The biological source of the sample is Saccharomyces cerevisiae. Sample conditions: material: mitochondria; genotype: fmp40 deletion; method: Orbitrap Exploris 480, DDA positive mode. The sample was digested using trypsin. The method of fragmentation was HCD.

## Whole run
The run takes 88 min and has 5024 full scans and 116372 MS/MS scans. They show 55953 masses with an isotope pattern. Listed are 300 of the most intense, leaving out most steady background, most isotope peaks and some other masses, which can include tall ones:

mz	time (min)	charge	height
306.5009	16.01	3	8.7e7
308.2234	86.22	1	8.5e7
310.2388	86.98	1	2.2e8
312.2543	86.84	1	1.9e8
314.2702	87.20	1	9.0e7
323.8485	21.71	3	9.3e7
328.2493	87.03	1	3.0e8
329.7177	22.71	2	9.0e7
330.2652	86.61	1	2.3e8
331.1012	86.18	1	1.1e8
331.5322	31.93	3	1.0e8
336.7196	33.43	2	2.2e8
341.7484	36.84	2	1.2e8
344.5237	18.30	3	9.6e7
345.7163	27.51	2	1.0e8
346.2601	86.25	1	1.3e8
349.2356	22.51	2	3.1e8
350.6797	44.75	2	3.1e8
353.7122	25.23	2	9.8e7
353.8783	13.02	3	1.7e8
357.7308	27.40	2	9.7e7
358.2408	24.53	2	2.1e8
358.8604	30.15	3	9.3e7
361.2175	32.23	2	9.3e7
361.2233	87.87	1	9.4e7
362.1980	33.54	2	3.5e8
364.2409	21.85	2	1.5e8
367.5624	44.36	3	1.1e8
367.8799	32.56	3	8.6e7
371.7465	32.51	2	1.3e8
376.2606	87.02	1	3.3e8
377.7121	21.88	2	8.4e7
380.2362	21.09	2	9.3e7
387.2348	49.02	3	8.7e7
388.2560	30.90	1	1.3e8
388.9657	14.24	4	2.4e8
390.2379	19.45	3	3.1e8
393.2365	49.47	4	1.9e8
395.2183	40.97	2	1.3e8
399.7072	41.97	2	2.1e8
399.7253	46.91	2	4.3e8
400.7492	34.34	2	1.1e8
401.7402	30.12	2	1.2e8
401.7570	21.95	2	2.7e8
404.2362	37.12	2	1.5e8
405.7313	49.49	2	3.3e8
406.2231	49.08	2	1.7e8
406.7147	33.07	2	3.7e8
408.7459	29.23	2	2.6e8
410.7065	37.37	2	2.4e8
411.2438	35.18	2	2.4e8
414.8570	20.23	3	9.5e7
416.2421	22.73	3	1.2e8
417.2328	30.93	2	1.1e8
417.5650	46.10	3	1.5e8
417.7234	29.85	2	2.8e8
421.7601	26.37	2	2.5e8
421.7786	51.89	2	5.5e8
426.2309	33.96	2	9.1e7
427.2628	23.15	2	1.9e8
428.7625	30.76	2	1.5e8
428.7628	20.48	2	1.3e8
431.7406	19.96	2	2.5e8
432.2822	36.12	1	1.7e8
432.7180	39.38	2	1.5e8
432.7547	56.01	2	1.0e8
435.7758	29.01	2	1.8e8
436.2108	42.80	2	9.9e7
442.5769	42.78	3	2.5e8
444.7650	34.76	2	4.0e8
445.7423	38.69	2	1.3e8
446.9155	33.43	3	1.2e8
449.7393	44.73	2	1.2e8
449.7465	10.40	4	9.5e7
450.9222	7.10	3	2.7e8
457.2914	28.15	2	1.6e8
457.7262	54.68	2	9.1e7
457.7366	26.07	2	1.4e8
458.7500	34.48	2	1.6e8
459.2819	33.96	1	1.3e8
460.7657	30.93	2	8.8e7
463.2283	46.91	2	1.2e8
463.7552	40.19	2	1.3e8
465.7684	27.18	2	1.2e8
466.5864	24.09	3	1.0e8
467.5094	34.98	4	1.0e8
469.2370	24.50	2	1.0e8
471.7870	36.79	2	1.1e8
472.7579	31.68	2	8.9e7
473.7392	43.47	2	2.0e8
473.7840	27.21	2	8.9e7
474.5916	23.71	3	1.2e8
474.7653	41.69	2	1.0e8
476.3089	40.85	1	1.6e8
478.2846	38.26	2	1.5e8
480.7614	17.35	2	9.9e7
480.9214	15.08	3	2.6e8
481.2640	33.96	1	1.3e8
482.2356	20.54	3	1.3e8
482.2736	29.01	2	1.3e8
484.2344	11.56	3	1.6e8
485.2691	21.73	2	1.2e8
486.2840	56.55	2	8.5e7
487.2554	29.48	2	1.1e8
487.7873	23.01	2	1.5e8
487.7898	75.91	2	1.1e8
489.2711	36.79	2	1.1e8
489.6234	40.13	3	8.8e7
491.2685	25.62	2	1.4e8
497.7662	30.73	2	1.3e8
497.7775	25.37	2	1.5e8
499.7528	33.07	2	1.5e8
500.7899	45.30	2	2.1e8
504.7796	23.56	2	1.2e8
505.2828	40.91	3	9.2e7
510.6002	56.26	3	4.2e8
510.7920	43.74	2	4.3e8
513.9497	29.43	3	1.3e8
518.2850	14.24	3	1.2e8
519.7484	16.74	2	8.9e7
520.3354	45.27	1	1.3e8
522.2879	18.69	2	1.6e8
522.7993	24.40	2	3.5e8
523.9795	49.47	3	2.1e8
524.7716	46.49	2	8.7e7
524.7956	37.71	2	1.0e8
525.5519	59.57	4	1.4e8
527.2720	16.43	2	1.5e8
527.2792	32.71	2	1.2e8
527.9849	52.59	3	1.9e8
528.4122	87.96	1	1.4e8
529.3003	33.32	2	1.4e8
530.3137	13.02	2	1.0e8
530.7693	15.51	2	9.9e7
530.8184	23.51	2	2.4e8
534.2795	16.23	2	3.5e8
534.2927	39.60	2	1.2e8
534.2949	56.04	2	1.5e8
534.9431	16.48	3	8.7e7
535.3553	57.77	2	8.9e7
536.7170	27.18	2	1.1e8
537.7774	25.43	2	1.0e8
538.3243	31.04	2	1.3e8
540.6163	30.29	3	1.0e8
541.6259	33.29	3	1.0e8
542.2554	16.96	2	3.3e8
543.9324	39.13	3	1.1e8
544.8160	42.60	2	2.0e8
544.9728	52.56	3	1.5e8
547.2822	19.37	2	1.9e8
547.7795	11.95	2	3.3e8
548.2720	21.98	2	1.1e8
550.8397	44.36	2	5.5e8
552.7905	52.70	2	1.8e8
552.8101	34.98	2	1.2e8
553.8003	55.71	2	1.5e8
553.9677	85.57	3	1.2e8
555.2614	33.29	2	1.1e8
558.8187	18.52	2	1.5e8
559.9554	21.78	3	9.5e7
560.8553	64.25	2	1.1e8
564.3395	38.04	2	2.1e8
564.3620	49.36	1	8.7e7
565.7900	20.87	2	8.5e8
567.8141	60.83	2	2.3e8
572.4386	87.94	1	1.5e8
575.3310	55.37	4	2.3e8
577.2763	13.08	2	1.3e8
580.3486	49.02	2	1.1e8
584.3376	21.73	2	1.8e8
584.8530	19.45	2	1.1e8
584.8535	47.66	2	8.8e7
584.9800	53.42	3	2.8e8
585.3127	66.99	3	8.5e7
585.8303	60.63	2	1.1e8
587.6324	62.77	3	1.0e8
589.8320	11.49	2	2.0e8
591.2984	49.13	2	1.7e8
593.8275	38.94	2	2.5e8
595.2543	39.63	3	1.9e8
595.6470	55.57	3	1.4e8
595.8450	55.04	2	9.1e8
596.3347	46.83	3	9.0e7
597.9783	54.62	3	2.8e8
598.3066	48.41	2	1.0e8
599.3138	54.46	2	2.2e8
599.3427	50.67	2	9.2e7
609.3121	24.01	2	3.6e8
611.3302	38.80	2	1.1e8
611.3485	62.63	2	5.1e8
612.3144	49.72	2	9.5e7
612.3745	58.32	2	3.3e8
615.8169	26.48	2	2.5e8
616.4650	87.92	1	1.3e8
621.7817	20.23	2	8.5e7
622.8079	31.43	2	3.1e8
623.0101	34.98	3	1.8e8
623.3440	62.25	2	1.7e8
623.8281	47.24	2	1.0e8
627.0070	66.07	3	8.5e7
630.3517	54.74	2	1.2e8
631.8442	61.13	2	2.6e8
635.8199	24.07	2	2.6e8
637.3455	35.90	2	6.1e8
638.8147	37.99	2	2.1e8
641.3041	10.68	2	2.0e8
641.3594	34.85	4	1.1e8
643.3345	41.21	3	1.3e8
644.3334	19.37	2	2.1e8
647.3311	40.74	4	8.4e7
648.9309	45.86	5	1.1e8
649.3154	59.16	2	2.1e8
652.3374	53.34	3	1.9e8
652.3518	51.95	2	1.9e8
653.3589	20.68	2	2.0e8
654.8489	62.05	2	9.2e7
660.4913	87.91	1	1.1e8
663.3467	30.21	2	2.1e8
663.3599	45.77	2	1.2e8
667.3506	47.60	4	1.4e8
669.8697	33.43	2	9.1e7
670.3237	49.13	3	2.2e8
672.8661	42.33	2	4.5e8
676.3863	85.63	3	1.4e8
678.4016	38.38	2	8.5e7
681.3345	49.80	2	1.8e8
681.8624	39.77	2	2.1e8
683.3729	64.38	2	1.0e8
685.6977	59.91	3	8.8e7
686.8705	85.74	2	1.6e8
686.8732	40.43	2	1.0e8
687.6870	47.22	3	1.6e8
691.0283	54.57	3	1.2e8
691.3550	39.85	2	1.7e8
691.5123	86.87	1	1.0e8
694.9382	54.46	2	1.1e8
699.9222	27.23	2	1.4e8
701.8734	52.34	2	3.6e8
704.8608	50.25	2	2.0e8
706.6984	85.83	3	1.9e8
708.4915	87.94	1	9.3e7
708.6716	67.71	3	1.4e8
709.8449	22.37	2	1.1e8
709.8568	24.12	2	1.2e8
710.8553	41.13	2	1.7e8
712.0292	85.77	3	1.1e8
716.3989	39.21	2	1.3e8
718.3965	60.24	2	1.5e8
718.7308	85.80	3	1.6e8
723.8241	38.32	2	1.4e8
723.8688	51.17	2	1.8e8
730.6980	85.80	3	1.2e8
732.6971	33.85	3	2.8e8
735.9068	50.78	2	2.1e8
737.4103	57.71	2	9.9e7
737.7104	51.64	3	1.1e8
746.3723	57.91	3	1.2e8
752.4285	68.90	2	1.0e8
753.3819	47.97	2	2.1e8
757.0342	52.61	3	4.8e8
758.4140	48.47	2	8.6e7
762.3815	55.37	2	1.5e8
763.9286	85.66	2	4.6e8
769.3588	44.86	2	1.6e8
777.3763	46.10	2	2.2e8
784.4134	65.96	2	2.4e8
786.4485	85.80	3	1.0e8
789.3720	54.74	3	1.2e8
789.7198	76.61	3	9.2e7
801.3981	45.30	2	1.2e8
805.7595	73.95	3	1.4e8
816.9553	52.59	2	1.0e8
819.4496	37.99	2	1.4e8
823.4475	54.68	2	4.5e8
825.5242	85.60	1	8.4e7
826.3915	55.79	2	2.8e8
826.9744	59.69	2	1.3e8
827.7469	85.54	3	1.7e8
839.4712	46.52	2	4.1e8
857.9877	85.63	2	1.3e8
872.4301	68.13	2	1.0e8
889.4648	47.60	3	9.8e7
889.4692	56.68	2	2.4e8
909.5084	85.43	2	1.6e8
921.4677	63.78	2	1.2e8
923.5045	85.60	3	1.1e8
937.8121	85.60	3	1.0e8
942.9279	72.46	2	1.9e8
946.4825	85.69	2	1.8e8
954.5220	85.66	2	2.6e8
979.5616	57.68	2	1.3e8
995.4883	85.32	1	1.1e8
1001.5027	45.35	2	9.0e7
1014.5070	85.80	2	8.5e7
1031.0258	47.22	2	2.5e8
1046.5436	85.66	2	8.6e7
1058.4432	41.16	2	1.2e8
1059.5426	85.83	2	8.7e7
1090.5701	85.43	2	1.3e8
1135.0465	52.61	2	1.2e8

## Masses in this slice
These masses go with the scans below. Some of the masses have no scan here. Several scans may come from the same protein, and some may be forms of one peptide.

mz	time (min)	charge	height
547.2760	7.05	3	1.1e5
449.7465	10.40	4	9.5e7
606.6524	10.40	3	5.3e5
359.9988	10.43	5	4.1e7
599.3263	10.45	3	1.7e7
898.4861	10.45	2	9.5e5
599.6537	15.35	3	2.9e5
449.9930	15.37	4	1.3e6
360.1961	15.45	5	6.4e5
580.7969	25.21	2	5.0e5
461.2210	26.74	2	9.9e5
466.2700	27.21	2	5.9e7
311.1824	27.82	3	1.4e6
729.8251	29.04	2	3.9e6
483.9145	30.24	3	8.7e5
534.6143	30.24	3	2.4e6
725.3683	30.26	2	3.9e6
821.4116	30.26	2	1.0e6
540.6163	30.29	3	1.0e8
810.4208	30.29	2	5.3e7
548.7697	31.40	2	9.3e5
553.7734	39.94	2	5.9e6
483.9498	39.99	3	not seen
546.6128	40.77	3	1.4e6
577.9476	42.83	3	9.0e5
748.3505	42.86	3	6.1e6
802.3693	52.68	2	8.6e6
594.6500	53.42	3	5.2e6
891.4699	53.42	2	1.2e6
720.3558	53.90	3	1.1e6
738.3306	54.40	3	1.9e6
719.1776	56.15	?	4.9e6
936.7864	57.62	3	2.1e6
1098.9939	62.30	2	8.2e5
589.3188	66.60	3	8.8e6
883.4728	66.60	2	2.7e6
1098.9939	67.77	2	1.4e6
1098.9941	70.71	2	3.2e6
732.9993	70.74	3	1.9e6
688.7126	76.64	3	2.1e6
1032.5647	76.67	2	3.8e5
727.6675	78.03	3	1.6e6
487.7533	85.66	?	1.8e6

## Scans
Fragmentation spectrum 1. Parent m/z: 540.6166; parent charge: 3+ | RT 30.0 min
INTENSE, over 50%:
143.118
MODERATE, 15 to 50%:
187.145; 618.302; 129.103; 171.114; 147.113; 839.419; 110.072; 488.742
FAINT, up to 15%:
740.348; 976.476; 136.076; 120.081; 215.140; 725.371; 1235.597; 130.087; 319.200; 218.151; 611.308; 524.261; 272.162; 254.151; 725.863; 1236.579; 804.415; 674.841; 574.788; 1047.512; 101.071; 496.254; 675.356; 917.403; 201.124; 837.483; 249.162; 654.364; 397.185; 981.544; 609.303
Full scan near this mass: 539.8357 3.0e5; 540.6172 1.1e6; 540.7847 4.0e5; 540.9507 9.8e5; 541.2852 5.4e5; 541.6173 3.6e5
Proposed peptide: GITISTAHVEYETAK
P(correct): 99%
Also possible: none
Peak annotations: {"110.072": "immonium H", "129.103": "y1-H2O", "130.087": "y1-NH3", "136.076": "immonium Y", "143.118": "a2", "147.113": "y1", "171.114": "b2", "187.145": "internal IT-CO", "201.124": "y2-NH3", "215.140": "internal IT", "218.151": "y2", "254.151": "b3-H2O", "272.162": "b3", "319.200": "y3", "397.185": "internal STAH", "488.742": "y8(2+)", "524.261": "y9(2+)", "574.788": "y10(2+)", "609.303": "y11-H2O(2+)", "611.308": "y5", "618.302": "y11(2+)", "674.841": "y12(2+)", "725.371": "y13(2+)", "740.348": "y6", "839.419": "y7", "976.476": "y8", "1047.512": "y9", "1235.597": "y11"}

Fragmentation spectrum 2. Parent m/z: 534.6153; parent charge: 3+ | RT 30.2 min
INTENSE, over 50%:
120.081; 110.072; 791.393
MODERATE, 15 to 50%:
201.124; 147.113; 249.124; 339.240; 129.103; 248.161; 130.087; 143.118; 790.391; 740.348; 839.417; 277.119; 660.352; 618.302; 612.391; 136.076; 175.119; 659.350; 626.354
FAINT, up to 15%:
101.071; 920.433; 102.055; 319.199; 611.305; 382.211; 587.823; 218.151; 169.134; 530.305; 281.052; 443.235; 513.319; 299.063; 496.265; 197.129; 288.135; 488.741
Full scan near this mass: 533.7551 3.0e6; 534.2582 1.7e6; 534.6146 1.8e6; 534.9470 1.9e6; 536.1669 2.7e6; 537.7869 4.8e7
Against scan 1, this peptide measures about 18.00 Da lighter. Shared peaks include that scan's y1, y2, y3, y5, y6, y7, y8(2+) and y11(2+).
Proposed peptide: GIT(-h2o)ISTAHVEYETAK
P(correct): 80%
Also possible: none
Peak annotations: {"102.055": "immonium E", "110.072": "immonium H", "129.103": "y1-H2O", "130.087": "y1-NH3", "136.076": "immonium Y", "143.118": "a2", "147.113": "y1", "169.134": "internal IT(-h2o)-CO", "197.129": "internal IT(-h2o)", "201.124": "y2-NH3", "218.151": "y2", "319.199": "y3", "382.211": "b8(2+)", "488.741": "y8(2+)", "496.265": "b10(2+)", "611.305": "y5", "618.302": "y11(2+)", "626.354": "b7", "740.348": "y6", "839.417": "y7"}

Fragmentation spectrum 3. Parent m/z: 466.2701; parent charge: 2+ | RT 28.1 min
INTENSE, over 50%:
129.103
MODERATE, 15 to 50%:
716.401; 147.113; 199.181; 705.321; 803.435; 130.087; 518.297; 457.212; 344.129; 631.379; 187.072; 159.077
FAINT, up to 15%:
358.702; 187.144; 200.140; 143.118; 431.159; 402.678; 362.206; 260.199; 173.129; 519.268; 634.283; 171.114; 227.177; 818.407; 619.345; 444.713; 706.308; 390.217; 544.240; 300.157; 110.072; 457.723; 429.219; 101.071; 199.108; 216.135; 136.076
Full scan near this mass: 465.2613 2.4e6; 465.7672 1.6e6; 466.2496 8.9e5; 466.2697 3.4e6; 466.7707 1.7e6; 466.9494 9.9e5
Proposed peptide: KSPMDIIK
P(correct): 99%
Also possible: none
Peak annotations: {"129.103": "y1-H2O", "130.087": "y1-NH3", "147.113": "y1", "199.108": "b2-NH3", "216.135": "b2", "260.199": "y2", "344.129": "internal PMD", "358.702": "y6(2+)", "431.159": "internal SPMD", "457.212": "internal PMDI", "619.345": "y5", "716.401": "y6", "803.435": "y7"}
Probably mixed in: DALLGVSQK, 2+, precursor 465.77. Ions: b2 187.072, b3 300.157, y3 362.206, y5 518.297, y6 631.379

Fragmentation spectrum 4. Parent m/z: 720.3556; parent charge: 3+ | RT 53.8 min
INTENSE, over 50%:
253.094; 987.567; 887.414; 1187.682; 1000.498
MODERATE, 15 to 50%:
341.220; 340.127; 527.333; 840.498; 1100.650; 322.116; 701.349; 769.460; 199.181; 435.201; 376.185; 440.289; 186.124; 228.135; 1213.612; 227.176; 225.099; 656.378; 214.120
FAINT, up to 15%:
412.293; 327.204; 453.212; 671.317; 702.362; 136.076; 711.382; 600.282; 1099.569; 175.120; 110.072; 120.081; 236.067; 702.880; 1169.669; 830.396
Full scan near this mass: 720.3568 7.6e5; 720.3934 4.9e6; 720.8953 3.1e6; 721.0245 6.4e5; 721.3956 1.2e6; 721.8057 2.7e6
Proposed peptide: LNAFGSIYFNNDLKDGNEK
P(correct): 60%
Also possible: none
Peak annotations: {"120.081": "immonium F", "136.076": "immonium Y", "228.135": "b2"}
Probably mixed in: DHSIFALEPGVVR, 2+, precursor 720.39. Ions: y1 175.120, b2 253.094, b3 340.127, b4 453.212, y5 527.333, b5 600.282, b6 671.317, y7 769.460, y8 840.498, y9 987.567, y10 1100.650, y11 1187.682

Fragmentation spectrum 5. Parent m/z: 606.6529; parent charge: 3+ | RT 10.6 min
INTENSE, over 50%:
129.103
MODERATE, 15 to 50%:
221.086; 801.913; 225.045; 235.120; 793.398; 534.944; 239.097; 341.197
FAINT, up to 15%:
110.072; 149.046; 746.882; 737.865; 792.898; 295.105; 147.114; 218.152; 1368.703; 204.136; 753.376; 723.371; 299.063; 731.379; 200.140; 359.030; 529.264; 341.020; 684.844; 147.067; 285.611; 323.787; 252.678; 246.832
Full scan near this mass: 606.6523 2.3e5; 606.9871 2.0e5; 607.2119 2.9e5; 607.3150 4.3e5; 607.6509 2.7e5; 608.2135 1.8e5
Proposed peptide: SKPHVNIGTIGHVDHGK with a sodium ion in place of a proton (+21.982 Da); the site is not settled
P(correct): 40%
Also possible: none
Peak annotations: {"110.072": "immonium H", "129.103": "y1-H2O", "147.114": "y1", "204.136": "y2", "341.197": "y3", "534.944": "y15(3+)", "684.844": "y13(2+)", "753.376": "y14(2+)", "792.898": "y15-H2O(2+)", "793.398": "y15-NH3(2+)", "801.913": "y15(2+)", "1368.703": "y13"}

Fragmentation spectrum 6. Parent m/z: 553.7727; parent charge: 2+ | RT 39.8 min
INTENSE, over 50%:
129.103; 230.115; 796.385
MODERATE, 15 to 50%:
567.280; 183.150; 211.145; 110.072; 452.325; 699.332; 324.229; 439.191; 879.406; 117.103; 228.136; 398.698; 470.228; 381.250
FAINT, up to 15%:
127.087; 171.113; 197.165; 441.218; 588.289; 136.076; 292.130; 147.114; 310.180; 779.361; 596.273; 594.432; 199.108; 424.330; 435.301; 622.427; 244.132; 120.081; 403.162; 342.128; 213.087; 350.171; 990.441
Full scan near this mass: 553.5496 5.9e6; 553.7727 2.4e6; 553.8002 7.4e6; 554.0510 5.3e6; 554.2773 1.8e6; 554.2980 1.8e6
Proposed peptide: VQYQFMYK
P(correct): 90%
Also possible: none
Peak annotations: {"120.081": "immonium F", "129.103": "y1-H2O", "136.076": "immonium Y", "147.114": "y1", "228.136": "b2", "310.180": "y2", "441.218": "y3", "588.289": "y4", "779.361": "b6-H2O", "879.406": "y6", "990.441": "y7-NH3"}

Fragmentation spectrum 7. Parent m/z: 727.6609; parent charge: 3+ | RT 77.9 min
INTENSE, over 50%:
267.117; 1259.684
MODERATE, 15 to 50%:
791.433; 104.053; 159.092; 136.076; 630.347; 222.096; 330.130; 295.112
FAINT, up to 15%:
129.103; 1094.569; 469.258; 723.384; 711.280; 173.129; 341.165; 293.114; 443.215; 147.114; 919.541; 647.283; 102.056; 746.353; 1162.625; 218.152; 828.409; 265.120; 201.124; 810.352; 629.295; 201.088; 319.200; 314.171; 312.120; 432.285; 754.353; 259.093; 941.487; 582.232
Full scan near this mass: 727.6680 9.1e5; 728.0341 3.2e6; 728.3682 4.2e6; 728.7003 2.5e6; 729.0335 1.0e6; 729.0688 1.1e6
Proposed peptide: VDTIDDPEMLELVEM(ox)EMR
P(correct): 30%
Also possible: VDTIDDPEMLELVEMEM(ox)R [30%]
Peak annotations under the best match: {"102.056": "immonium E", "104.053": "immonium M", "582.232": "y4", "647.283": "y5-CH4SO", "711.280": "y5", "746.353": "y6-CH4SO", "810.352": "y6"}

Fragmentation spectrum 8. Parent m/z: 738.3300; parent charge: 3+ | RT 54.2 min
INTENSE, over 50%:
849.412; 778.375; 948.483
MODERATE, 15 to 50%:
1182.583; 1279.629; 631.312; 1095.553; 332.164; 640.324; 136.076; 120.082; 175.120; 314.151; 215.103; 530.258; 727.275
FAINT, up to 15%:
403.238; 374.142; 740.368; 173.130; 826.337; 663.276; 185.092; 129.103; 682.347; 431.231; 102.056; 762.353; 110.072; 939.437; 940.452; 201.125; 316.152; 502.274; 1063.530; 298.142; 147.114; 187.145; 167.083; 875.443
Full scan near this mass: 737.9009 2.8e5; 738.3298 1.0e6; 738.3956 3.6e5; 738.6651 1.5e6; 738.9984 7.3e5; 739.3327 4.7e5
Proposed peptide: VDTIDDPEM(ox)LELVEM(diox)EMR
P(correct): 25%
Also possible: VDTIDDPEM(ox)LELVEMEM(diox)R [10%]
Peak annotations under the best match: {"102.056": "immonium E", "175.120": "y1", "215.103": "b2", "298.142": "b3-H2O", "316.152": "b3", "727.275": "y5", "826.337": "y6", "939.437": "y7"}

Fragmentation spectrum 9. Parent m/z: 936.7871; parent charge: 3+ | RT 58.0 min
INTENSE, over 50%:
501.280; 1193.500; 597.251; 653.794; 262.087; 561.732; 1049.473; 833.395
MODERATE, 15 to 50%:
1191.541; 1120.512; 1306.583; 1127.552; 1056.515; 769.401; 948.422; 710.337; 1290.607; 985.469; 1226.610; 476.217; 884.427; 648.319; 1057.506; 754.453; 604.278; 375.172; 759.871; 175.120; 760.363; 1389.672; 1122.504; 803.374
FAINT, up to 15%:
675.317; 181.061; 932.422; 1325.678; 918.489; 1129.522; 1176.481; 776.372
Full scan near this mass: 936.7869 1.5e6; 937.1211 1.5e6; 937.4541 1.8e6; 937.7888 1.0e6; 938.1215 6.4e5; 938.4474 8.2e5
Proposed peptide: NMITGAAQM(diox)DGAIIVVAATDGQM(ox)PQTR
P(correct): 45%
Also possible: NM(diox)ITGAAQMDGAIIVVAATDGQM(ox)PQTR [35%]
Peak annotations under the best match: {"175.120": "y1", "501.280": "y4", "648.319": "y5", "769.401": "y7-CH4SO", "776.372": "y6", "833.395": "y7", "884.427": "y8-CH4SO", "948.422": "y8", "985.469": "y9-CH4SO", "1049.473": "y9", "1056.515": "y10-CH4SO", "1120.512": "y10", "1127.552": "y11-CH4SO", "1176.481": "b12-NH3", "1191.541": "y11", "1193.500": "b12", "1226.610": "y12-CH4SO", "1290.607": "y12", "1306.583": "b13", "1325.678": "y13-CH4SO", "1389.672": "y13"}

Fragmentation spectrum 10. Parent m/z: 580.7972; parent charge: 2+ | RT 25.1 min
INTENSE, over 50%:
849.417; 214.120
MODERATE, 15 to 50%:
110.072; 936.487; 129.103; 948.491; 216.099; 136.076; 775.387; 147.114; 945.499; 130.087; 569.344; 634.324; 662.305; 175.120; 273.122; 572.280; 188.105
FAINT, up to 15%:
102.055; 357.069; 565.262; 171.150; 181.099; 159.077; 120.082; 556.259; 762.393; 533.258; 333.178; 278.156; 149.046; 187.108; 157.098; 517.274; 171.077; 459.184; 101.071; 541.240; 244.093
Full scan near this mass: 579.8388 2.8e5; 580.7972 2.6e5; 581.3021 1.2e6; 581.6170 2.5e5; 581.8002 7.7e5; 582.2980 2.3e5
Proposed peptide: NTGLLEAEN(deam)AK
P(correct): 95%
Also possible: none
Peak annotations: {"102.055": "immonium E", "129.103": "y1-H2O", "130.087": "y1-NH3", "147.114": "y1", "188.105": "a2", "216.099": "b2", "273.122": "b3", "333.178": "y3", "533.258": "y5", "572.280": "prec-NH3(2+)", "662.305": "y6", "775.387": "y7", "945.499": "y9"}

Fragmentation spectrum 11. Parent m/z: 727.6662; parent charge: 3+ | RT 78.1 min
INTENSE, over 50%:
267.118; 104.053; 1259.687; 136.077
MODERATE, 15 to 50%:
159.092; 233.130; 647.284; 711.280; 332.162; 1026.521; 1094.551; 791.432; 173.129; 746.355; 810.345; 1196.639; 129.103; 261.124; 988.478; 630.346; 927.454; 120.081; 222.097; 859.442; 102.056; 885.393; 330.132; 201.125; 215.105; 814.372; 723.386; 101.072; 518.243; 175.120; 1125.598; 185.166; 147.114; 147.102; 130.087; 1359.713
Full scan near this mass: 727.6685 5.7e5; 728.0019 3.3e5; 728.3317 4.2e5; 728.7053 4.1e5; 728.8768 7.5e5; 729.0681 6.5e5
Proposed peptide: VDTIDDPEMLELVEM(ox)EMR
P(correct): 55%
Also possible: VDTIDDPEMLELVEMEM(ox)R [35%]
Peak annotations under the best match: {"102.056": "immonium E", "104.053": "immonium M", "175.120": "y1", "215.105": "b2", "518.243": "y4-CH4SO", "647.284": "y5-CH4SO", "711.280": "y5", "746.355": "y6-CH4SO", "810.345": "y6", "859.442": "y7-CH4SO", "885.393": "b8"}

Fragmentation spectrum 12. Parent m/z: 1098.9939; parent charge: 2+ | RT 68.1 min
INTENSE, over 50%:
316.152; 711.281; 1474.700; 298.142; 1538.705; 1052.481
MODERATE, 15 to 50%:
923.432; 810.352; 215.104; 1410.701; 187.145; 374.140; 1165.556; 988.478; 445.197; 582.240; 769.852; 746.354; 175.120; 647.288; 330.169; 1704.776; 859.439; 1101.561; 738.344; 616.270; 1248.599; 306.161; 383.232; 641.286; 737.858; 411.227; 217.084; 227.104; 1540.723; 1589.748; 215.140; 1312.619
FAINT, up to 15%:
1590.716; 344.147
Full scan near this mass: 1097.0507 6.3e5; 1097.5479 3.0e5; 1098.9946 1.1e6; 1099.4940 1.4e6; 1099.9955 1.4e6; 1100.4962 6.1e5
Proposed peptide: VDTIDDPEM(ox)LELVEM(ox)EMR
P(correct): 90%
Also possible: VDTIDDPEM(ox)LELVEMEM(ox)R [5%]
Peak annotations under the best match: {"175.120": "y1", "187.145": "internal TI-CO", "215.104": "b2", "215.140": "internal TI", "217.084": "internal DT", "227.104": "internal PE", "298.142": "b3-H2O", "306.161": "y2", "316.152": "b3", "330.169": "internal DTI", "344.147": "internal IDD", "374.140": "internal PEM(ox)", "411.227": "b4-H2O", "445.197": "internal DTID", "582.240": "y4", "616.270": "internal PEM(ox)LE", "641.286": "b6-H2O", "647.288": "y5-CH4SO", "711.281": "y5", "746.354": "y6-CH4SO", "769.852": "y12(2+)", "810.352": "y6", "859.439": "y7-CH4SO", "923.432": "y7", "988.478": "y8-CH4SO", "1052.481": "y8", "1101.561": "y9-CH4SO", "1165.556": "y9", "1248.599": "y10-CH4SO", "1474.700": "y12-CH4SO", "1538.705": "y12"}

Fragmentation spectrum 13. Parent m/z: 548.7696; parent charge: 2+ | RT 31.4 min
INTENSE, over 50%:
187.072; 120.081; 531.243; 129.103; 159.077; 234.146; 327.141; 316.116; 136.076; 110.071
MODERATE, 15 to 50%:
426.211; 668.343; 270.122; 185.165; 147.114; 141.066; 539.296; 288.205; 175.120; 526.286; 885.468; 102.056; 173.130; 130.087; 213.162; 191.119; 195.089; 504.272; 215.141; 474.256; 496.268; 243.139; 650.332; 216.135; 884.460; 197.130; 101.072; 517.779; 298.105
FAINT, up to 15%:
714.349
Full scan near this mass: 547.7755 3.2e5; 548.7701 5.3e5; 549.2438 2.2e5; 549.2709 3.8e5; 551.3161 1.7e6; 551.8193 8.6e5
Proposed peptide: GEELEIVGHN
P(correct): 99%
Also possible: none
Peak annotations: {"102.056": "immonium E", "110.071": "immonium H", "159.077": "a2", "187.072": "b2", "270.122": "y2", "298.105": "b3-H2O", "316.116": "b3", "327.141": "y3", "426.211": "y4", "539.296": "y5", "650.332": "y6-H2O", "668.343": "y6"}

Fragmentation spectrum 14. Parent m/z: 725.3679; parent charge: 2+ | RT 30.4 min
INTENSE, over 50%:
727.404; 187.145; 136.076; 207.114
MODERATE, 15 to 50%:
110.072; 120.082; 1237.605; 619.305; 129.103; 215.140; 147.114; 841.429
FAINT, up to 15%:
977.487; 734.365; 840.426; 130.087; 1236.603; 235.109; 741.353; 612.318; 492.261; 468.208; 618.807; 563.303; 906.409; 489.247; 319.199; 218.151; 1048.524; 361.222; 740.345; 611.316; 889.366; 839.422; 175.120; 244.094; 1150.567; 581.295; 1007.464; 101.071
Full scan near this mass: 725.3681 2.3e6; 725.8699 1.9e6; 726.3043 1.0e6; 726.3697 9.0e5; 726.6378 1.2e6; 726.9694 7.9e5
Relative to scan 1, the neutral mass is about 170.11 Da lighter. The two peak together, so the shorter may have broken off the longer in the ion source. Shared peaks include scan 1's y1, y2, y3 and y6.
Proposed peptide: TISTAHVEYETAK
P(correct): 99%
Also possible: none
Peak annotations: {"110.072": "immonium H", "129.103": "y1-H2O", "130.087": "y1-NH3", "136.076": "immonium Y", "147.114": "y1", "187.145": "a2", "215.140": "b2", "218.151": "y2", "319.199": "y3", "611.316": "b6", "740.345": "y6", "839.422": "b8"}

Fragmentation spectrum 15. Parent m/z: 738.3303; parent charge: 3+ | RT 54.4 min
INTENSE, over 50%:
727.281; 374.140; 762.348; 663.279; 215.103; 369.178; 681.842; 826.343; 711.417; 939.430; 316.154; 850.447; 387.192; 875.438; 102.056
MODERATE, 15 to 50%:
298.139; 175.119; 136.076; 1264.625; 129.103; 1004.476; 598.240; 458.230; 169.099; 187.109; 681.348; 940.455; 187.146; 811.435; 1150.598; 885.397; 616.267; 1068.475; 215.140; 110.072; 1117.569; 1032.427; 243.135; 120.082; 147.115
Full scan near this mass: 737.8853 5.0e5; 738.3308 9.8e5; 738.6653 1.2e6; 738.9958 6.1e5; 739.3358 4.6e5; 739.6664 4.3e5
Proposed peptide: VDTIDDPEM(ox)LELVEMEM(diox)R
P(correct): 45%
Also possible: VDTIDDPEM(ox)LELVEM(diox)EMR [45%]
Peak annotations under the best match: {"102.056": "immonium E", "175.119": "y1", "187.109": "a2", "215.103": "b2", "298.139": "b3-H2O", "316.154": "b3", "374.140": "internal PEM(ox)", "598.240": "y4", "616.267": "internal PEM(ox)LE", "727.281": "y5", "826.343": "y6", "885.397": "b8", "939.430": "y7", "1032.427": "b9", "1068.475": "y8"}

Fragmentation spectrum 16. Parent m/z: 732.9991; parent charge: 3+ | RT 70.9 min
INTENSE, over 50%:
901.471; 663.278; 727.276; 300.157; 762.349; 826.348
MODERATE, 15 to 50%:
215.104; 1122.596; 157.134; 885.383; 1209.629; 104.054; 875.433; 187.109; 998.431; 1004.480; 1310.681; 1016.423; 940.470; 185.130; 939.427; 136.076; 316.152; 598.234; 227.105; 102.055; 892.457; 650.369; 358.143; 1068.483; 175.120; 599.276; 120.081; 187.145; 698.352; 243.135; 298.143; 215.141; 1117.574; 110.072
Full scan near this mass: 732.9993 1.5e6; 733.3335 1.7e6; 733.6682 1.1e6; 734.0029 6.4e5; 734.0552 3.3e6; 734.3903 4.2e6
Same neutral mass as scan 12, in a different charge state, but 3 min later. A modification may sit on another residue here, which would move the fragments between the two sites. Shared peaks include scan 12's b2, b3 and y1.
Proposed peptide: VDTIDDPEMLELVEM(ox)EM(ox)R
P(correct): 99%
Also possible: none
Peak annotations: {"102.055": "immonium E", "104.054": "immonium M", "175.120": "y1", "187.109": "a2", "215.104": "b2", "298.143": "b3-H2O", "316.152": "b3", "358.143": "internal PEM", "598.234": "y4", "663.278": "y5-CH4SO", "727.276": "y5", "762.349": "y6-CH4SO", "826.348": "y6", "875.433": "y7-CH4SO", "885.383": "b8", "939.427": "y7", "998.431": "b9-H2O", "1004.480": "y8-CH4SO", "1016.423": "b9", "1068.483": "y8"}

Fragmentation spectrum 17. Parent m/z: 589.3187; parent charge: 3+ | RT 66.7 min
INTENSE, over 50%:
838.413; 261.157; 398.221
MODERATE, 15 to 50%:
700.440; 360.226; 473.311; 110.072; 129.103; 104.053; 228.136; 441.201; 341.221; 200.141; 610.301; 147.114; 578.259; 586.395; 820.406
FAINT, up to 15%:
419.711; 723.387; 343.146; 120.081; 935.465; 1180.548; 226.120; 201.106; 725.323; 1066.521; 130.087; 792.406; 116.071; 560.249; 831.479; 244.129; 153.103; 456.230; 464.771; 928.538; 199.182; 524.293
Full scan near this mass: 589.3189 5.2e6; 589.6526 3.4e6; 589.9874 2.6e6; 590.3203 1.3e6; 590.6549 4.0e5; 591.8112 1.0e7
Proposed peptide: LFHPDLDPMNIIVNK
P(correct): 99%
Also possible: none
Peak annotations: {"104.053": "immonium M", "110.072": "immonium H", "120.081": "immonium F", "129.103": "y1-H2O", "130.087": "y1-NH3", "147.114": "y1", "200.141": "internal NI-CO", "228.136": "internal NI", "244.129": "y2-NH3", "341.221": "internal NII", "343.146": "internal PMN", "360.226": "y3", "398.221": "b3", "419.711": "b7(2+)", "441.201": "internal PDLD", "456.230": "internal PMNI", "464.771": "y8(2+)", "473.311": "y4", "586.395": "y5", "610.301": "b5", "700.440": "y6", "723.387": "b6", "820.406": "b7-H2O", "831.479": "y7", "838.413": "b7", "928.538": "y8", "935.465": "b8", "1180.548": "b10"}

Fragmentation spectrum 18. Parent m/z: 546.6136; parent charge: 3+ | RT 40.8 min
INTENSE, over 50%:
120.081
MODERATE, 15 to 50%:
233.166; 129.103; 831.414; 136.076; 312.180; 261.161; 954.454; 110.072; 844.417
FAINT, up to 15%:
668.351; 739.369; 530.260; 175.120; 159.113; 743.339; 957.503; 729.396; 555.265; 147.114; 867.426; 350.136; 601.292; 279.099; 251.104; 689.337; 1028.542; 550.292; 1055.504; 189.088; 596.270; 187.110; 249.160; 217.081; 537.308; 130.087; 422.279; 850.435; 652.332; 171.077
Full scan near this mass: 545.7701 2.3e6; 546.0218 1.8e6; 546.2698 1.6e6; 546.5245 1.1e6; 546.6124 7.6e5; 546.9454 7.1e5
Proposed peptide: FLDYAAIDKAPEER
P(correct): 99%
Also possible: none
Peak annotations: {"120.081": "immonium F", "136.076": "immonium Y", "175.120": "y1", "233.166": "a2", "251.104": "internal DY-CO", "261.161": "b2", "279.099": "internal DY", "350.136": "internal DYA", "530.260": "y4", "550.292": "y10(2+)", "601.292": "y5", "689.337": "y12(2+)", "729.396": "y6", "844.417": "y7", "957.503": "y8", "1028.542": "y9"}

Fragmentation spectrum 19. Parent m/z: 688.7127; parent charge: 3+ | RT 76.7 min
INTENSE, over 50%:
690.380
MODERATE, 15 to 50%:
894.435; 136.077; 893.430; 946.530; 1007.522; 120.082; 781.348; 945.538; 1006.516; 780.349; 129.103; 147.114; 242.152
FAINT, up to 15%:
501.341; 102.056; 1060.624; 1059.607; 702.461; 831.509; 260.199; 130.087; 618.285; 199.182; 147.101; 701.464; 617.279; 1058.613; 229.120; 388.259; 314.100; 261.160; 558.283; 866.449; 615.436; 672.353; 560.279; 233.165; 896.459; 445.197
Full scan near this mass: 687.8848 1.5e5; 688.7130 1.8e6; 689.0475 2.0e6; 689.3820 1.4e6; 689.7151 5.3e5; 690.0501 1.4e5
Proposed peptide: KTEEEYLLIDESLLQLK
P(correct): 99%
Also possible: none
Peak annotations: {"102.056": "immonium E", "129.103": "y1-H2O", "130.087": "y1-NH3", "136.077": "immonium Y", "147.114": "y1", "260.199": "y2", "388.259": "y3", "445.197": "internal IDES", "501.341": "y4", "617.279": "b5", "701.464": "y6", "780.349": "b6", "893.430": "b7", "945.538": "y8", "1006.516": "b8", "1058.613": "y9"}

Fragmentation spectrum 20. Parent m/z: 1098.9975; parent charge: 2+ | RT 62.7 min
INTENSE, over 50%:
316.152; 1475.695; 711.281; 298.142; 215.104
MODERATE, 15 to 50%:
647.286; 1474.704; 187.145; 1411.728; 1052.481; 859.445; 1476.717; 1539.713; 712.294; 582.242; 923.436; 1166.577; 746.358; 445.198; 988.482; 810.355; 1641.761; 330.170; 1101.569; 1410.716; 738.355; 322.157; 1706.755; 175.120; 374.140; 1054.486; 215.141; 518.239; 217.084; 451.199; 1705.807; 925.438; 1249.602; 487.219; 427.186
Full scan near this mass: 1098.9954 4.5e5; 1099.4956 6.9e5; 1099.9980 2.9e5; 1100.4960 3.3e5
Same neutral mass as scan 16, at another charge, but 8 min earlier. A modification may sit on another residue here, which would move the fragments between the two sites. Recurring here: scan 16's b2, b3 and y1.
Proposed peptide: VDTIDDPEM(ox)LELVEMEM(ox)R
P(correct): 98%
Also possible: none
Peak annotations: {"175.120": "y1", "215.104": "b2", "298.142": "b3-H2O", "316.152": "b3", "322.157": "y2", "330.170": "internal DTI", "374.140": "internal PEM(ox)", "445.198": "internal DTID", "451.199": "y3", "518.239": "y4-CH4SO", "582.242": "y4", "647.286": "y5-CH4SO", "711.281": "y5", "746.358": "y6-CH4SO", "810.355": "y6", "859.445": "y7-CH4SO", "923.436": "y7", "988.482": "y8-CH4SO", "1052.481": "y8", "1101.569": "y9-CH4SO", "1474.704": "y12-CH4SO"}

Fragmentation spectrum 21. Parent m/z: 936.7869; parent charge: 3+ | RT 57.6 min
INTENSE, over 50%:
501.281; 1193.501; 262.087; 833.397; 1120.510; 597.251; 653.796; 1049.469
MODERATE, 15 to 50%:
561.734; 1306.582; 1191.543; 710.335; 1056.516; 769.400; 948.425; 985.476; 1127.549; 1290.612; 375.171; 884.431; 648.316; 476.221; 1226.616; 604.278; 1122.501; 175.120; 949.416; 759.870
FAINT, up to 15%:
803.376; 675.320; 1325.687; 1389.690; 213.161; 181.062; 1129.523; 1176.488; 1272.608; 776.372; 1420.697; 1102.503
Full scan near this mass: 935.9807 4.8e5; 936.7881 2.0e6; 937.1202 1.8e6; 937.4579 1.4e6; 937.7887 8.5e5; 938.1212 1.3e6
Proposed peptide: NMITGAAQM(diox)DGAIIVVAATDGQM(ox)PQTR
P(correct): 45%
Also possible: NM(diox)ITGAAQMDGAIIVVAATDGQM(ox)PQTR [35%]
Peak annotations under the best match: {"175.120": "y1", "213.161": "internal IV", "501.281": "y4", "648.316": "y5", "769.400": "y7-CH4SO", "776.372": "y6", "833.397": "y7", "884.431": "y8-CH4SO", "948.425": "y8", "985.476": "y9-CH4SO", "1049.469": "y9", "1056.516": "y10-CH4SO", "1102.503": "y10-H2O", "1120.510": "y10", "1127.549": "y11-CH4SO", "1191.543": "y11", "1193.501": "b12", "1226.616": "y12-CH4SO", "1272.608": "y12-H2O", "1290.612": "y12", "1306.582": "b13", "1325.687": "y13-CH4SO", "1389.690": "y13"}

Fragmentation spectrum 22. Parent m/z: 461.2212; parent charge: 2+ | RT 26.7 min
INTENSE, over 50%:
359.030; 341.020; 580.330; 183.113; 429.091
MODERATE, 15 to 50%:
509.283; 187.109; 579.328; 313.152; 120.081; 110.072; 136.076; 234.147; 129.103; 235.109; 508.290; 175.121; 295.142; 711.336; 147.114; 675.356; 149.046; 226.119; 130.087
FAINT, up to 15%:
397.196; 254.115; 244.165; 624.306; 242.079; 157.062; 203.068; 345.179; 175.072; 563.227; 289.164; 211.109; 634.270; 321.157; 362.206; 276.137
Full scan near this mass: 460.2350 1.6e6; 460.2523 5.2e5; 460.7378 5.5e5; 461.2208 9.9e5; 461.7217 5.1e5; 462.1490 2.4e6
Proposed peptide: (pyro)-QVSDFQSK
P(correct): 99%
Also possible: none
Peak annotations: {"120.081": "immonium F", "129.103": "y1-H2O", "130.087": "y1-NH3", "147.114": "y1", "183.113": "a2", "211.109": "b2", "234.147": "y2", "345.179": "y3-NH3", "362.206": "y3", "397.196": "y7-NH3(2+)", "624.306": "y5", "711.336": "y6"}

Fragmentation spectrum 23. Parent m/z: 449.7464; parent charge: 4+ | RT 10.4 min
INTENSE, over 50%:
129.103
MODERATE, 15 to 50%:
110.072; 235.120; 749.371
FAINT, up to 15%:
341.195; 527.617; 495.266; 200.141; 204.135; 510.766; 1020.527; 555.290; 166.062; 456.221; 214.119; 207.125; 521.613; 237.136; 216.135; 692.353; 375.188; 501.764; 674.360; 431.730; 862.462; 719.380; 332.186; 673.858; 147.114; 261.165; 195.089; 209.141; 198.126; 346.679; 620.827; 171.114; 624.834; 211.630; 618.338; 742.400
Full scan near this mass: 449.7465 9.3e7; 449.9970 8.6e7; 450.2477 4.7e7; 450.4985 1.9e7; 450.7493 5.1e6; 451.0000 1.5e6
Proposed peptide: SKPHVNIGTIGHVDHGK
P(correct): 99%
Also possible: none
Peak annotations: {"110.072": "immonium H", "129.103": "y1-H2O", "147.114": "y1", "171.114": "internal IG", "195.089": "internal GH", "198.126": "b2-H2O", "204.135": "y2", "207.125": "internal PH-CO", "209.141": "internal HV-CO", "214.119": "internal VN", "216.135": "b2", "235.120": "internal PH", "237.136": "internal HV", "332.186": "b6(2+)", "341.195": "y3", "346.679": "y6(2+)", "375.188": "y7(2+)", "431.730": "y8(2+)", "456.221": "y4", "495.266": "y14(3+)", "501.764": "y10-H2O(2+)", "510.766": "y10(2+)", "527.617": "y15(3+)", "555.290": "y5", "618.338": "internal PHVNIG", "673.858": "y13(2+)", "674.360": "y13(2+) 13C", "692.353": "y6", "719.380": "b14-H2O(2+)", "742.400": "y14(2+)", "749.371": "y7", "862.462": "y8", "1020.527": "y10"}

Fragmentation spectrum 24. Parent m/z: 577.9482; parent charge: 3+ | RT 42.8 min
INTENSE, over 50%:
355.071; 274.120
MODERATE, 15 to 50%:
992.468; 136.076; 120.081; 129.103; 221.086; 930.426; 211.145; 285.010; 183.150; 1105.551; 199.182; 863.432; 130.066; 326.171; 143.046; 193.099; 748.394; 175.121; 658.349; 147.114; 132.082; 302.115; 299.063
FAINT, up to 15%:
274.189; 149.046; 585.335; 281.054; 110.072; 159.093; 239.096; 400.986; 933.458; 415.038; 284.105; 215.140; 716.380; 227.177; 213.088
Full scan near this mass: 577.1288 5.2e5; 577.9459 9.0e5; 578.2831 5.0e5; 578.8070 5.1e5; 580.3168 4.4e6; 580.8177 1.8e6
Proposed peptide: DWDPLIEDGSSNQKK
P(correct): 99%
Also possible: none
Peak annotations: {"129.103": "y1-H2O", "147.114": "y1", "159.093": "immonium W", "274.120": "a2", "284.105": "b2-H2O", "302.115": "b2", "326.171": "internal DPL", "658.349": "y12(2+)", "748.394": "y7", "863.432": "y8", "992.468": "y9", "1105.551": "y10"}

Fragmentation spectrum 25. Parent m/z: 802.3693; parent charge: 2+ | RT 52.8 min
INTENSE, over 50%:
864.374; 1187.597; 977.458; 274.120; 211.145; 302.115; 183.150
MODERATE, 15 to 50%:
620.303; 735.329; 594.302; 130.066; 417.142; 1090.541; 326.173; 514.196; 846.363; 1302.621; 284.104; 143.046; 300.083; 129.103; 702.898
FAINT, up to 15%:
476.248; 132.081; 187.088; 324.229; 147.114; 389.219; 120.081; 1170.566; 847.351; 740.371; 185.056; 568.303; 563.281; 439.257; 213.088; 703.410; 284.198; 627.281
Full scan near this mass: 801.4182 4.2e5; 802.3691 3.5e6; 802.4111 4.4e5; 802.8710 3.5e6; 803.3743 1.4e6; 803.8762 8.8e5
Relative to scan 24, this peptide measures about 128.10 Da lighter. Recurring here: that scan's b2 and y1. Shifted by that mass, divided by the ion's charge: scan 24's y7 to 620.303 (y6 here), y8 to 735.329 (y7 here), y9 to 864.374 (y8 here), y10 to 977.458 (y9 here), y12(2+) to 594.302 (y11(2+) here).
Proposed peptide: DWDPLIEDGSSNQK
P(correct): 99%
Also possible: none
Peak annotations: {"129.103": "y1-H2O", "147.114": "y1", "183.150": "internal PL-CO", "211.145": "internal PL", "213.088": "internal DP", "274.120": "a2", "284.104": "b2-H2O", "302.115": "b2", "324.229": "internal PLI", "326.173": "internal DPL", "389.219": "y3", "417.142": "b3", "439.257": "internal DPLI", "476.248": "y4", "514.196": "b4", "563.281": "y5", "568.303": "internal PLIED", "594.302": "y11(2+)", "620.303": "y6", "627.281": "b5", "735.329": "y7", "740.371": "b6", "846.363": "y8-H2O", "847.351": "y8-NH3", "864.374": "y8", "977.458": "y9", "1090.541": "y10", "1170.566": "y11-NH3", "1187.597": "y11", "1302.621": "y12"}

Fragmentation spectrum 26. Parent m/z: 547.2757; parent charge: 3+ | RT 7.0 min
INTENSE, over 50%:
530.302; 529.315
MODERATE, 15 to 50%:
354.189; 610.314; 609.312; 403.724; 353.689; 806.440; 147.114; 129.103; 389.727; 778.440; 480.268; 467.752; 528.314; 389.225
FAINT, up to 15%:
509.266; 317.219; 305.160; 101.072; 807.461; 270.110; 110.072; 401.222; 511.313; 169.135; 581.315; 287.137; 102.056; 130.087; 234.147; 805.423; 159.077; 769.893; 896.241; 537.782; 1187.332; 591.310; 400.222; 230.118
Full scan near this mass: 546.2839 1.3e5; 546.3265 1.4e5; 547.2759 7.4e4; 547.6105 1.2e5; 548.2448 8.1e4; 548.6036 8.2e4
Proposed peptide: TGGHRPQISDEEVSK
P(correct): 45%
Also possible: TGGHRPQLSDEEVSK [45%]
Peak annotations under the best match: {"101.072": "immonium Q", "102.056": "immonium E", "110.072": "immonium H", "129.103": "y1-H2O", "130.087": "y1-NH3", "147.114": "y1", "159.077": "b2", "234.147": "y2", "467.752": "b9(2+)", "509.266": "b5", "591.310": "y5", "769.893": "y14(2+)"}

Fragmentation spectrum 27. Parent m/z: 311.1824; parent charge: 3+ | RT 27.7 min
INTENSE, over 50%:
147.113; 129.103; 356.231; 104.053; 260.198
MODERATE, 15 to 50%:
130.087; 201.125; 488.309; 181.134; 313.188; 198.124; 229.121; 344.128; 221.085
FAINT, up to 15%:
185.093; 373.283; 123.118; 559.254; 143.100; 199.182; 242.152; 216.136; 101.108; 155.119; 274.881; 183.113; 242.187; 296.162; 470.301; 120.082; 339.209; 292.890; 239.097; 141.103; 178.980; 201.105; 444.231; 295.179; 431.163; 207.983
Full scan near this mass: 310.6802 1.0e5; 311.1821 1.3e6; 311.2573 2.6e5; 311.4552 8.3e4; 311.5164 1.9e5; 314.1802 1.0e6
The same neutral mass as scan 3, at another charge and at about the same time. Recurring here: that scan's b2, y1 and y2.
Proposed peptide: KSPMDIIK
P(correct): 99%
Also possible: none
Peak annotations: {"101.108": "a1", "104.053": "immonium M", "129.103": "y1-H2O", "130.087": "y1-NH3", "147.113": "y1", "185.093": "internal SP", "198.124": "b2-H2O", "201.125": "internal DI-CO", "216.136": "b2", "229.121": "internal DI", "242.187": "y2-H2O", "260.198": "y2", "295.179": "b3-H2O", "296.162": "b3-NH3", "313.188": "b3", "344.128": "internal PMD", "373.283": "y3", "431.163": "internal SPMD", "444.231": "b4", "470.301": "y4-H2O", "488.309": "y4", "559.254": "b5"}

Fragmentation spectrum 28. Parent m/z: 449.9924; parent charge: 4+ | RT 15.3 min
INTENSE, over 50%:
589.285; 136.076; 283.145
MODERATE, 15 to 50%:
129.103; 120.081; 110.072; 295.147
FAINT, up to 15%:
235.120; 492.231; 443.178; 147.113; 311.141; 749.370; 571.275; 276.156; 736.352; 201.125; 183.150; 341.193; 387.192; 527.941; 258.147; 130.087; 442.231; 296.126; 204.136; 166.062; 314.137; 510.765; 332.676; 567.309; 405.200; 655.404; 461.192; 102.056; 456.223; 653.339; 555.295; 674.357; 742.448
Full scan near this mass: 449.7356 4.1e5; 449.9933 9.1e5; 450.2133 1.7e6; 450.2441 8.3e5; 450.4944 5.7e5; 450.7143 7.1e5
Relative to scan 23, this peptide measures about 0.98 Da heavier. Recurring here: that scan's y1, y2, y3, y4, y5, y7 and y10(2+). Shifted by that mass, divided by the ion's charge: scan 23's b6(2+) to 332.676, y13(2+) to 674.357, y15(3+) to 527.941.
Proposed peptide: SKPHVN(deam)IGTIGHVDHGK
P(correct): 85%
Also possible: none
Peak annotations: {"110.072": "immonium H", "129.103": "y1-H2O", "130.087": "y1-NH3", "147.113": "y1", "204.136": "y2", "332.676": "b6(2+)", "341.193": "y3", "456.223": "y4", "510.765": "y10(2+)", "527.941": "y15(3+)", "555.295": "y5", "567.309": "y11(2+)", "674.357": "y13(2+)", "749.370": "y7"}

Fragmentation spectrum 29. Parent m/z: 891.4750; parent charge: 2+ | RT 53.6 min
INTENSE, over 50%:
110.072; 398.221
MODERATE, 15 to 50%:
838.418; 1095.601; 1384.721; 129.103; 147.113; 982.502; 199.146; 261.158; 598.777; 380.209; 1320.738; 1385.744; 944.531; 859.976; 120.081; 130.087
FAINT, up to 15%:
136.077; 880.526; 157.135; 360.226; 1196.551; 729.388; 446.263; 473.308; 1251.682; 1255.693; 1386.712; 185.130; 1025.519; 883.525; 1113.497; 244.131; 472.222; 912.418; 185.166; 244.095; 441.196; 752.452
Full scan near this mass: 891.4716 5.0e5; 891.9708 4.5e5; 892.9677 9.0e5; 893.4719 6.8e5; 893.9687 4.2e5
Relative to scan 17, the neutral mass is about 16.00 Da heavier. Recurring here: scan 17's b3, b7, y1, y3 and y4. Moved by the same mass: scan 17's b10 to 1196.551, y8 to 944.531.
Proposed peptide: LFHPDLDPM(ox)NIIVNK
P(correct): 99%
Also possible: none
Peak annotations: {"110.072": "immonium H", "120.081": "immonium F", "129.103": "y1-H2O", "130.087": "y1-NH3", "147.113": "y1", "244.131": "y2-NH3", "261.158": "b2", "360.226": "y3", "380.209": "b3-H2O", "398.221": "b3", "472.222": "internal PM(ox)NI", "473.308": "y4", "598.777": "b10(2+)", "838.418": "b7", "880.526": "y8-CH4SO", "944.531": "y8", "1196.551": "b10", "1384.721": "y12"}

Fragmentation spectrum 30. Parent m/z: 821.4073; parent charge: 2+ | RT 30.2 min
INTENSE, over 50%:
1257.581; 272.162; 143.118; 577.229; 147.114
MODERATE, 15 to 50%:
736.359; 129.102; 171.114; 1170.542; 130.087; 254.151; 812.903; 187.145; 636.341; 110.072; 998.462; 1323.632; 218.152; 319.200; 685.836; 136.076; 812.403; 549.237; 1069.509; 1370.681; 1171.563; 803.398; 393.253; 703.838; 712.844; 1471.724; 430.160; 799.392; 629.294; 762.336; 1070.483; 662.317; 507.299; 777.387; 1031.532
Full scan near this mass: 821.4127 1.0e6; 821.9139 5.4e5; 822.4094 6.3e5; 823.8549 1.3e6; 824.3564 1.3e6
Relative to scan 1, the neutral mass is about 21.97 Da heavier. The peaks in common include scan 1's b2, b3, y1, y2 and y3. Moved by the same mass, divided by the ion's charge: scan 1's y6 to 762.336, y8 to 998.462, y9 to 1069.509, y11 to 1257.581, y11(2+) to 629.294.
Proposed peptide: GITISTAHVEYETAK plus a sodium ion in place of a proton (+21.982 Da), site not determined
P(correct): 90%
Also possible: none
Peak annotations: {"110.072": "immonium H", "129.102": "y1-H2O", "130.087": "y1-NH3", "136.076": "immonium Y", "143.118": "a2", "147.114": "y1", "171.114": "b2", "218.152": "y2", "254.151": "b3-H2O", "272.162": "b3", "319.200": "y3", "629.294": "y11(2+)", "662.317": "b12(2+)", "685.836": "y12(2+)", "703.838": "b13-H2O(2+)", "712.844": "b13(2+)", "736.359": "y13(2+)", "762.336": "y6", "812.403": "prec-H2O(2+)", "812.903": "prec-NH3(2+)", "998.462": "y8", "1031.532": "b10", "1069.509": "y9", "1170.542": "y10", "1257.581": "y11", "1323.632": "b12", "1370.681": "y12", "1471.724": "y13"}

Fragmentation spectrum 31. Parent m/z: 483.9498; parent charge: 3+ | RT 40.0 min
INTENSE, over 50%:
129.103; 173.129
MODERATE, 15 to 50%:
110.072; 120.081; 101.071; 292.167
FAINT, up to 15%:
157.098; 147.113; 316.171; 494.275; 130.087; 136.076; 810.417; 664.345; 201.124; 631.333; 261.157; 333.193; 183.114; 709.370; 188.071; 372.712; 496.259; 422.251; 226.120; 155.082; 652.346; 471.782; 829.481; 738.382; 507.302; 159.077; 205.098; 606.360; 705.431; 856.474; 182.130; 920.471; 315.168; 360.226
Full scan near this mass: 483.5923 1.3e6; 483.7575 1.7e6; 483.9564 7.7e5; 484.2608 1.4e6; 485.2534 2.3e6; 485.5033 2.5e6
Proposed peptide: (pyro)-QVGVQHIVVFVNK
P(correct): 99%
Also possible: none
Peak annotations: {"101.071": "immonium Q", "110.072": "immonium H", "120.081": "immonium F", "129.103": "y1-H2O", "130.087": "y1-NH3", "147.113": "y1", "183.114": "a2", "261.157": "y2", "360.226": "y3", "507.302": "y4", "606.360": "y5", "705.431": "y6"}
Probably mixed in: GVTGGVYKW, 2+, precursor 483.76. Ions: b2 157.098, y1 205.098, b4 315.168, y2 333.193, y3 496.259, y5 652.346, y6 709.370, y7 810.417

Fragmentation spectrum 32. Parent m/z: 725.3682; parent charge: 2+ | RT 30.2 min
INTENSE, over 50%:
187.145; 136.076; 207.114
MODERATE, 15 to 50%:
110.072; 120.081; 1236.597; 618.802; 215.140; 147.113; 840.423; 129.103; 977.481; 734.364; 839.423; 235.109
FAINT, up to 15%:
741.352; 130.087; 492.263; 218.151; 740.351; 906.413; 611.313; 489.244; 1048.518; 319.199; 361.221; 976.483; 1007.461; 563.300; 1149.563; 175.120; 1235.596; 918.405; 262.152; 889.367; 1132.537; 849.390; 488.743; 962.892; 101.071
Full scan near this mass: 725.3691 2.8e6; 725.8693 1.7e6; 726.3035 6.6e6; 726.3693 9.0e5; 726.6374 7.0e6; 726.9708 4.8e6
The same precursor as scan 14 and at about the same time. Shared peaks include that scan's b2, b6, b8, y1, y2, y3 and y6.
Proposed peptide: TISTAHVEYETAK
P(correct): 99%
Also possible: none
Peak annotations: {"110.072": "immonium H", "129.103": "y1-H2O", "130.087": "y1-NH3", "136.076": "immonium Y", "147.113": "y1", "187.145": "a2", "215.140": "b2", "218.151": "y2", "319.199": "y3", "488.743": "y8(2+)", "611.313": "b6", "740.351": "y6", "839.423": "b8", "976.483": "y8", "1235.596": "y11"}

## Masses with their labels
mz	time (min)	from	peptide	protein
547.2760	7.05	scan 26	TGGHRPQISDEEVSK (I or L uncertain)	YLR361C-A
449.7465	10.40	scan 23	SKPHVNIGTIGHVDHGK	TUF1
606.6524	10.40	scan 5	SKPHVNIGTIGHVDHGK, carrying a sodium ion in place of a proton (+21.982 Da) at an undetermined site (only a guess)	TUF1, if the peptide is right
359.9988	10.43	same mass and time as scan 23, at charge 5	SKPHVNIGTIGHVDHGK	TUF1
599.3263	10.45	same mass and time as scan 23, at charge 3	SKPHVNIGTIGHVDHGK	TUF1
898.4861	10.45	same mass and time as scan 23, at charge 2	SKPHVNIGTIGHVDHGK	TUF1
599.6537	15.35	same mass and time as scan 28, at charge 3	SKPHVN(deam)IGTIGHVDHGK	TUF1
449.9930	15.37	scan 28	SKPHVN(deam)IGTIGHVDHGK	TUF1
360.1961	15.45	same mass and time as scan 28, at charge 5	SKPHVN(deam)IGTIGHVDHGK	TUF1
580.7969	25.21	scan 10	NTGLLEAEN(deam)AK	AIM9
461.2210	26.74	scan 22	(pyro)-QVSDFQSK	AIM9
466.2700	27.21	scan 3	KSPMDIIK	AIM9
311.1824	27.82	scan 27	KSPMDIIK	AIM9
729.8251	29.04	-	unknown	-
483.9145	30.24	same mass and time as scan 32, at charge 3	TISTAHVEYETAK	TUF1
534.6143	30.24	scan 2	GIT(-h2o)ISTAHVEYETAK (uncertain)	TUF1, if the peptide is right
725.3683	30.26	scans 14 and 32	TISTAHVEYETAK	TUF1
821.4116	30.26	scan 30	GITISTAHVEYETAK with a sodium ion in place of a proton (+21.982 Da) (unlocalised)	TUF1
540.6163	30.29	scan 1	GITISTAHVEYETAK	TUF1
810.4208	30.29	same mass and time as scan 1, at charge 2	GITISTAHVEYETAK	TUF1
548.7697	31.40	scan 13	GEELEIVGHN	TUF1
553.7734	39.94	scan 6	VQYQFMYK	AIM9
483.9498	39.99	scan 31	(pyro)-QVGVQHIVVFVNK	TUF1
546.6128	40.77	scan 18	FLDYAAIDKAPEER	TUF1
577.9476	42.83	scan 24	DWDPLIEDGSSNQKK	AIM9
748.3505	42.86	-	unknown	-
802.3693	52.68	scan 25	DWDPLIEDGSSNQK	AIM9
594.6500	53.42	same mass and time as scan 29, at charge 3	LFHPDLDPM(ox)NIIVNK	AIM9
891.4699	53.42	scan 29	LFHPDLDPM(ox)NIIVNK	AIM9
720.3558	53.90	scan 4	LNAFGSIYFNNDLKDGNEK (uncertain)	AIM9, if the peptide is right
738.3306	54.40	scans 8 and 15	VDTIDDPEM(ox)LELVEMEM(diox)R (site uncertain)	TUF1
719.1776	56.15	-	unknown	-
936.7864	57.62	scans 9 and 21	NMITGAAQM(diox)DGAIIVVAATDGQM(ox)PQTR (site uncertain)	TUF1
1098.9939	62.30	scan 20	VDTIDDPEM(ox)LELVEMEM(ox)R	TUF1
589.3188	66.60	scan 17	LFHPDLDPMNIIVNK	AIM9
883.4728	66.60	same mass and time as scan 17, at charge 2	LFHPDLDPMNIIVNK	AIM9
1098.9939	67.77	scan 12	VDTIDDPEM(ox)LELVEM(ox)EMR (site uncertain)	TUF1
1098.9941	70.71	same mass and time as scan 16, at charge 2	VDTIDDPEMLELVEM(ox)EM(ox)R	TUF1
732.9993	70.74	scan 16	VDTIDDPEMLELVEM(ox)EM(ox)R	TUF1
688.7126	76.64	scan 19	KTEEEYLLIDESLLQLK	AIM9
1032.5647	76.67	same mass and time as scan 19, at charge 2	KTEEEYLLIDESLLQLK	AIM9
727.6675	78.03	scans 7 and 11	VDTIDDPEMLELVEM(ox)EMR (site uncertain)	TUF1
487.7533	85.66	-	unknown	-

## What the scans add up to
- Scans 1, 9, 11, 12, 13, 14, 15, 16, 18, 20, 21, 23, 28, 30, 31 and 32: 8 peptides of Elongation factor Tu, mitochondrial (TUF1, P02992). These scans cover residues 45-61, 80-93, 96-110, 127-153, 161-191 and 278-287 of its 437 residues. Scans 2, 5, 7 and 8 may belong here too.
- Scans 3, 6, 10, 17, 19, 22, 24, 25, 27 and 29: 8 peptides of Altered inheritance of mitochondria protein 9, mitochondrial (AIM9, P40053). These scans cover residues 234-248, 255-262, 339-357, 413-427, 480-487 and 528-544 of its 627 residues. Scan 4 may belong here too.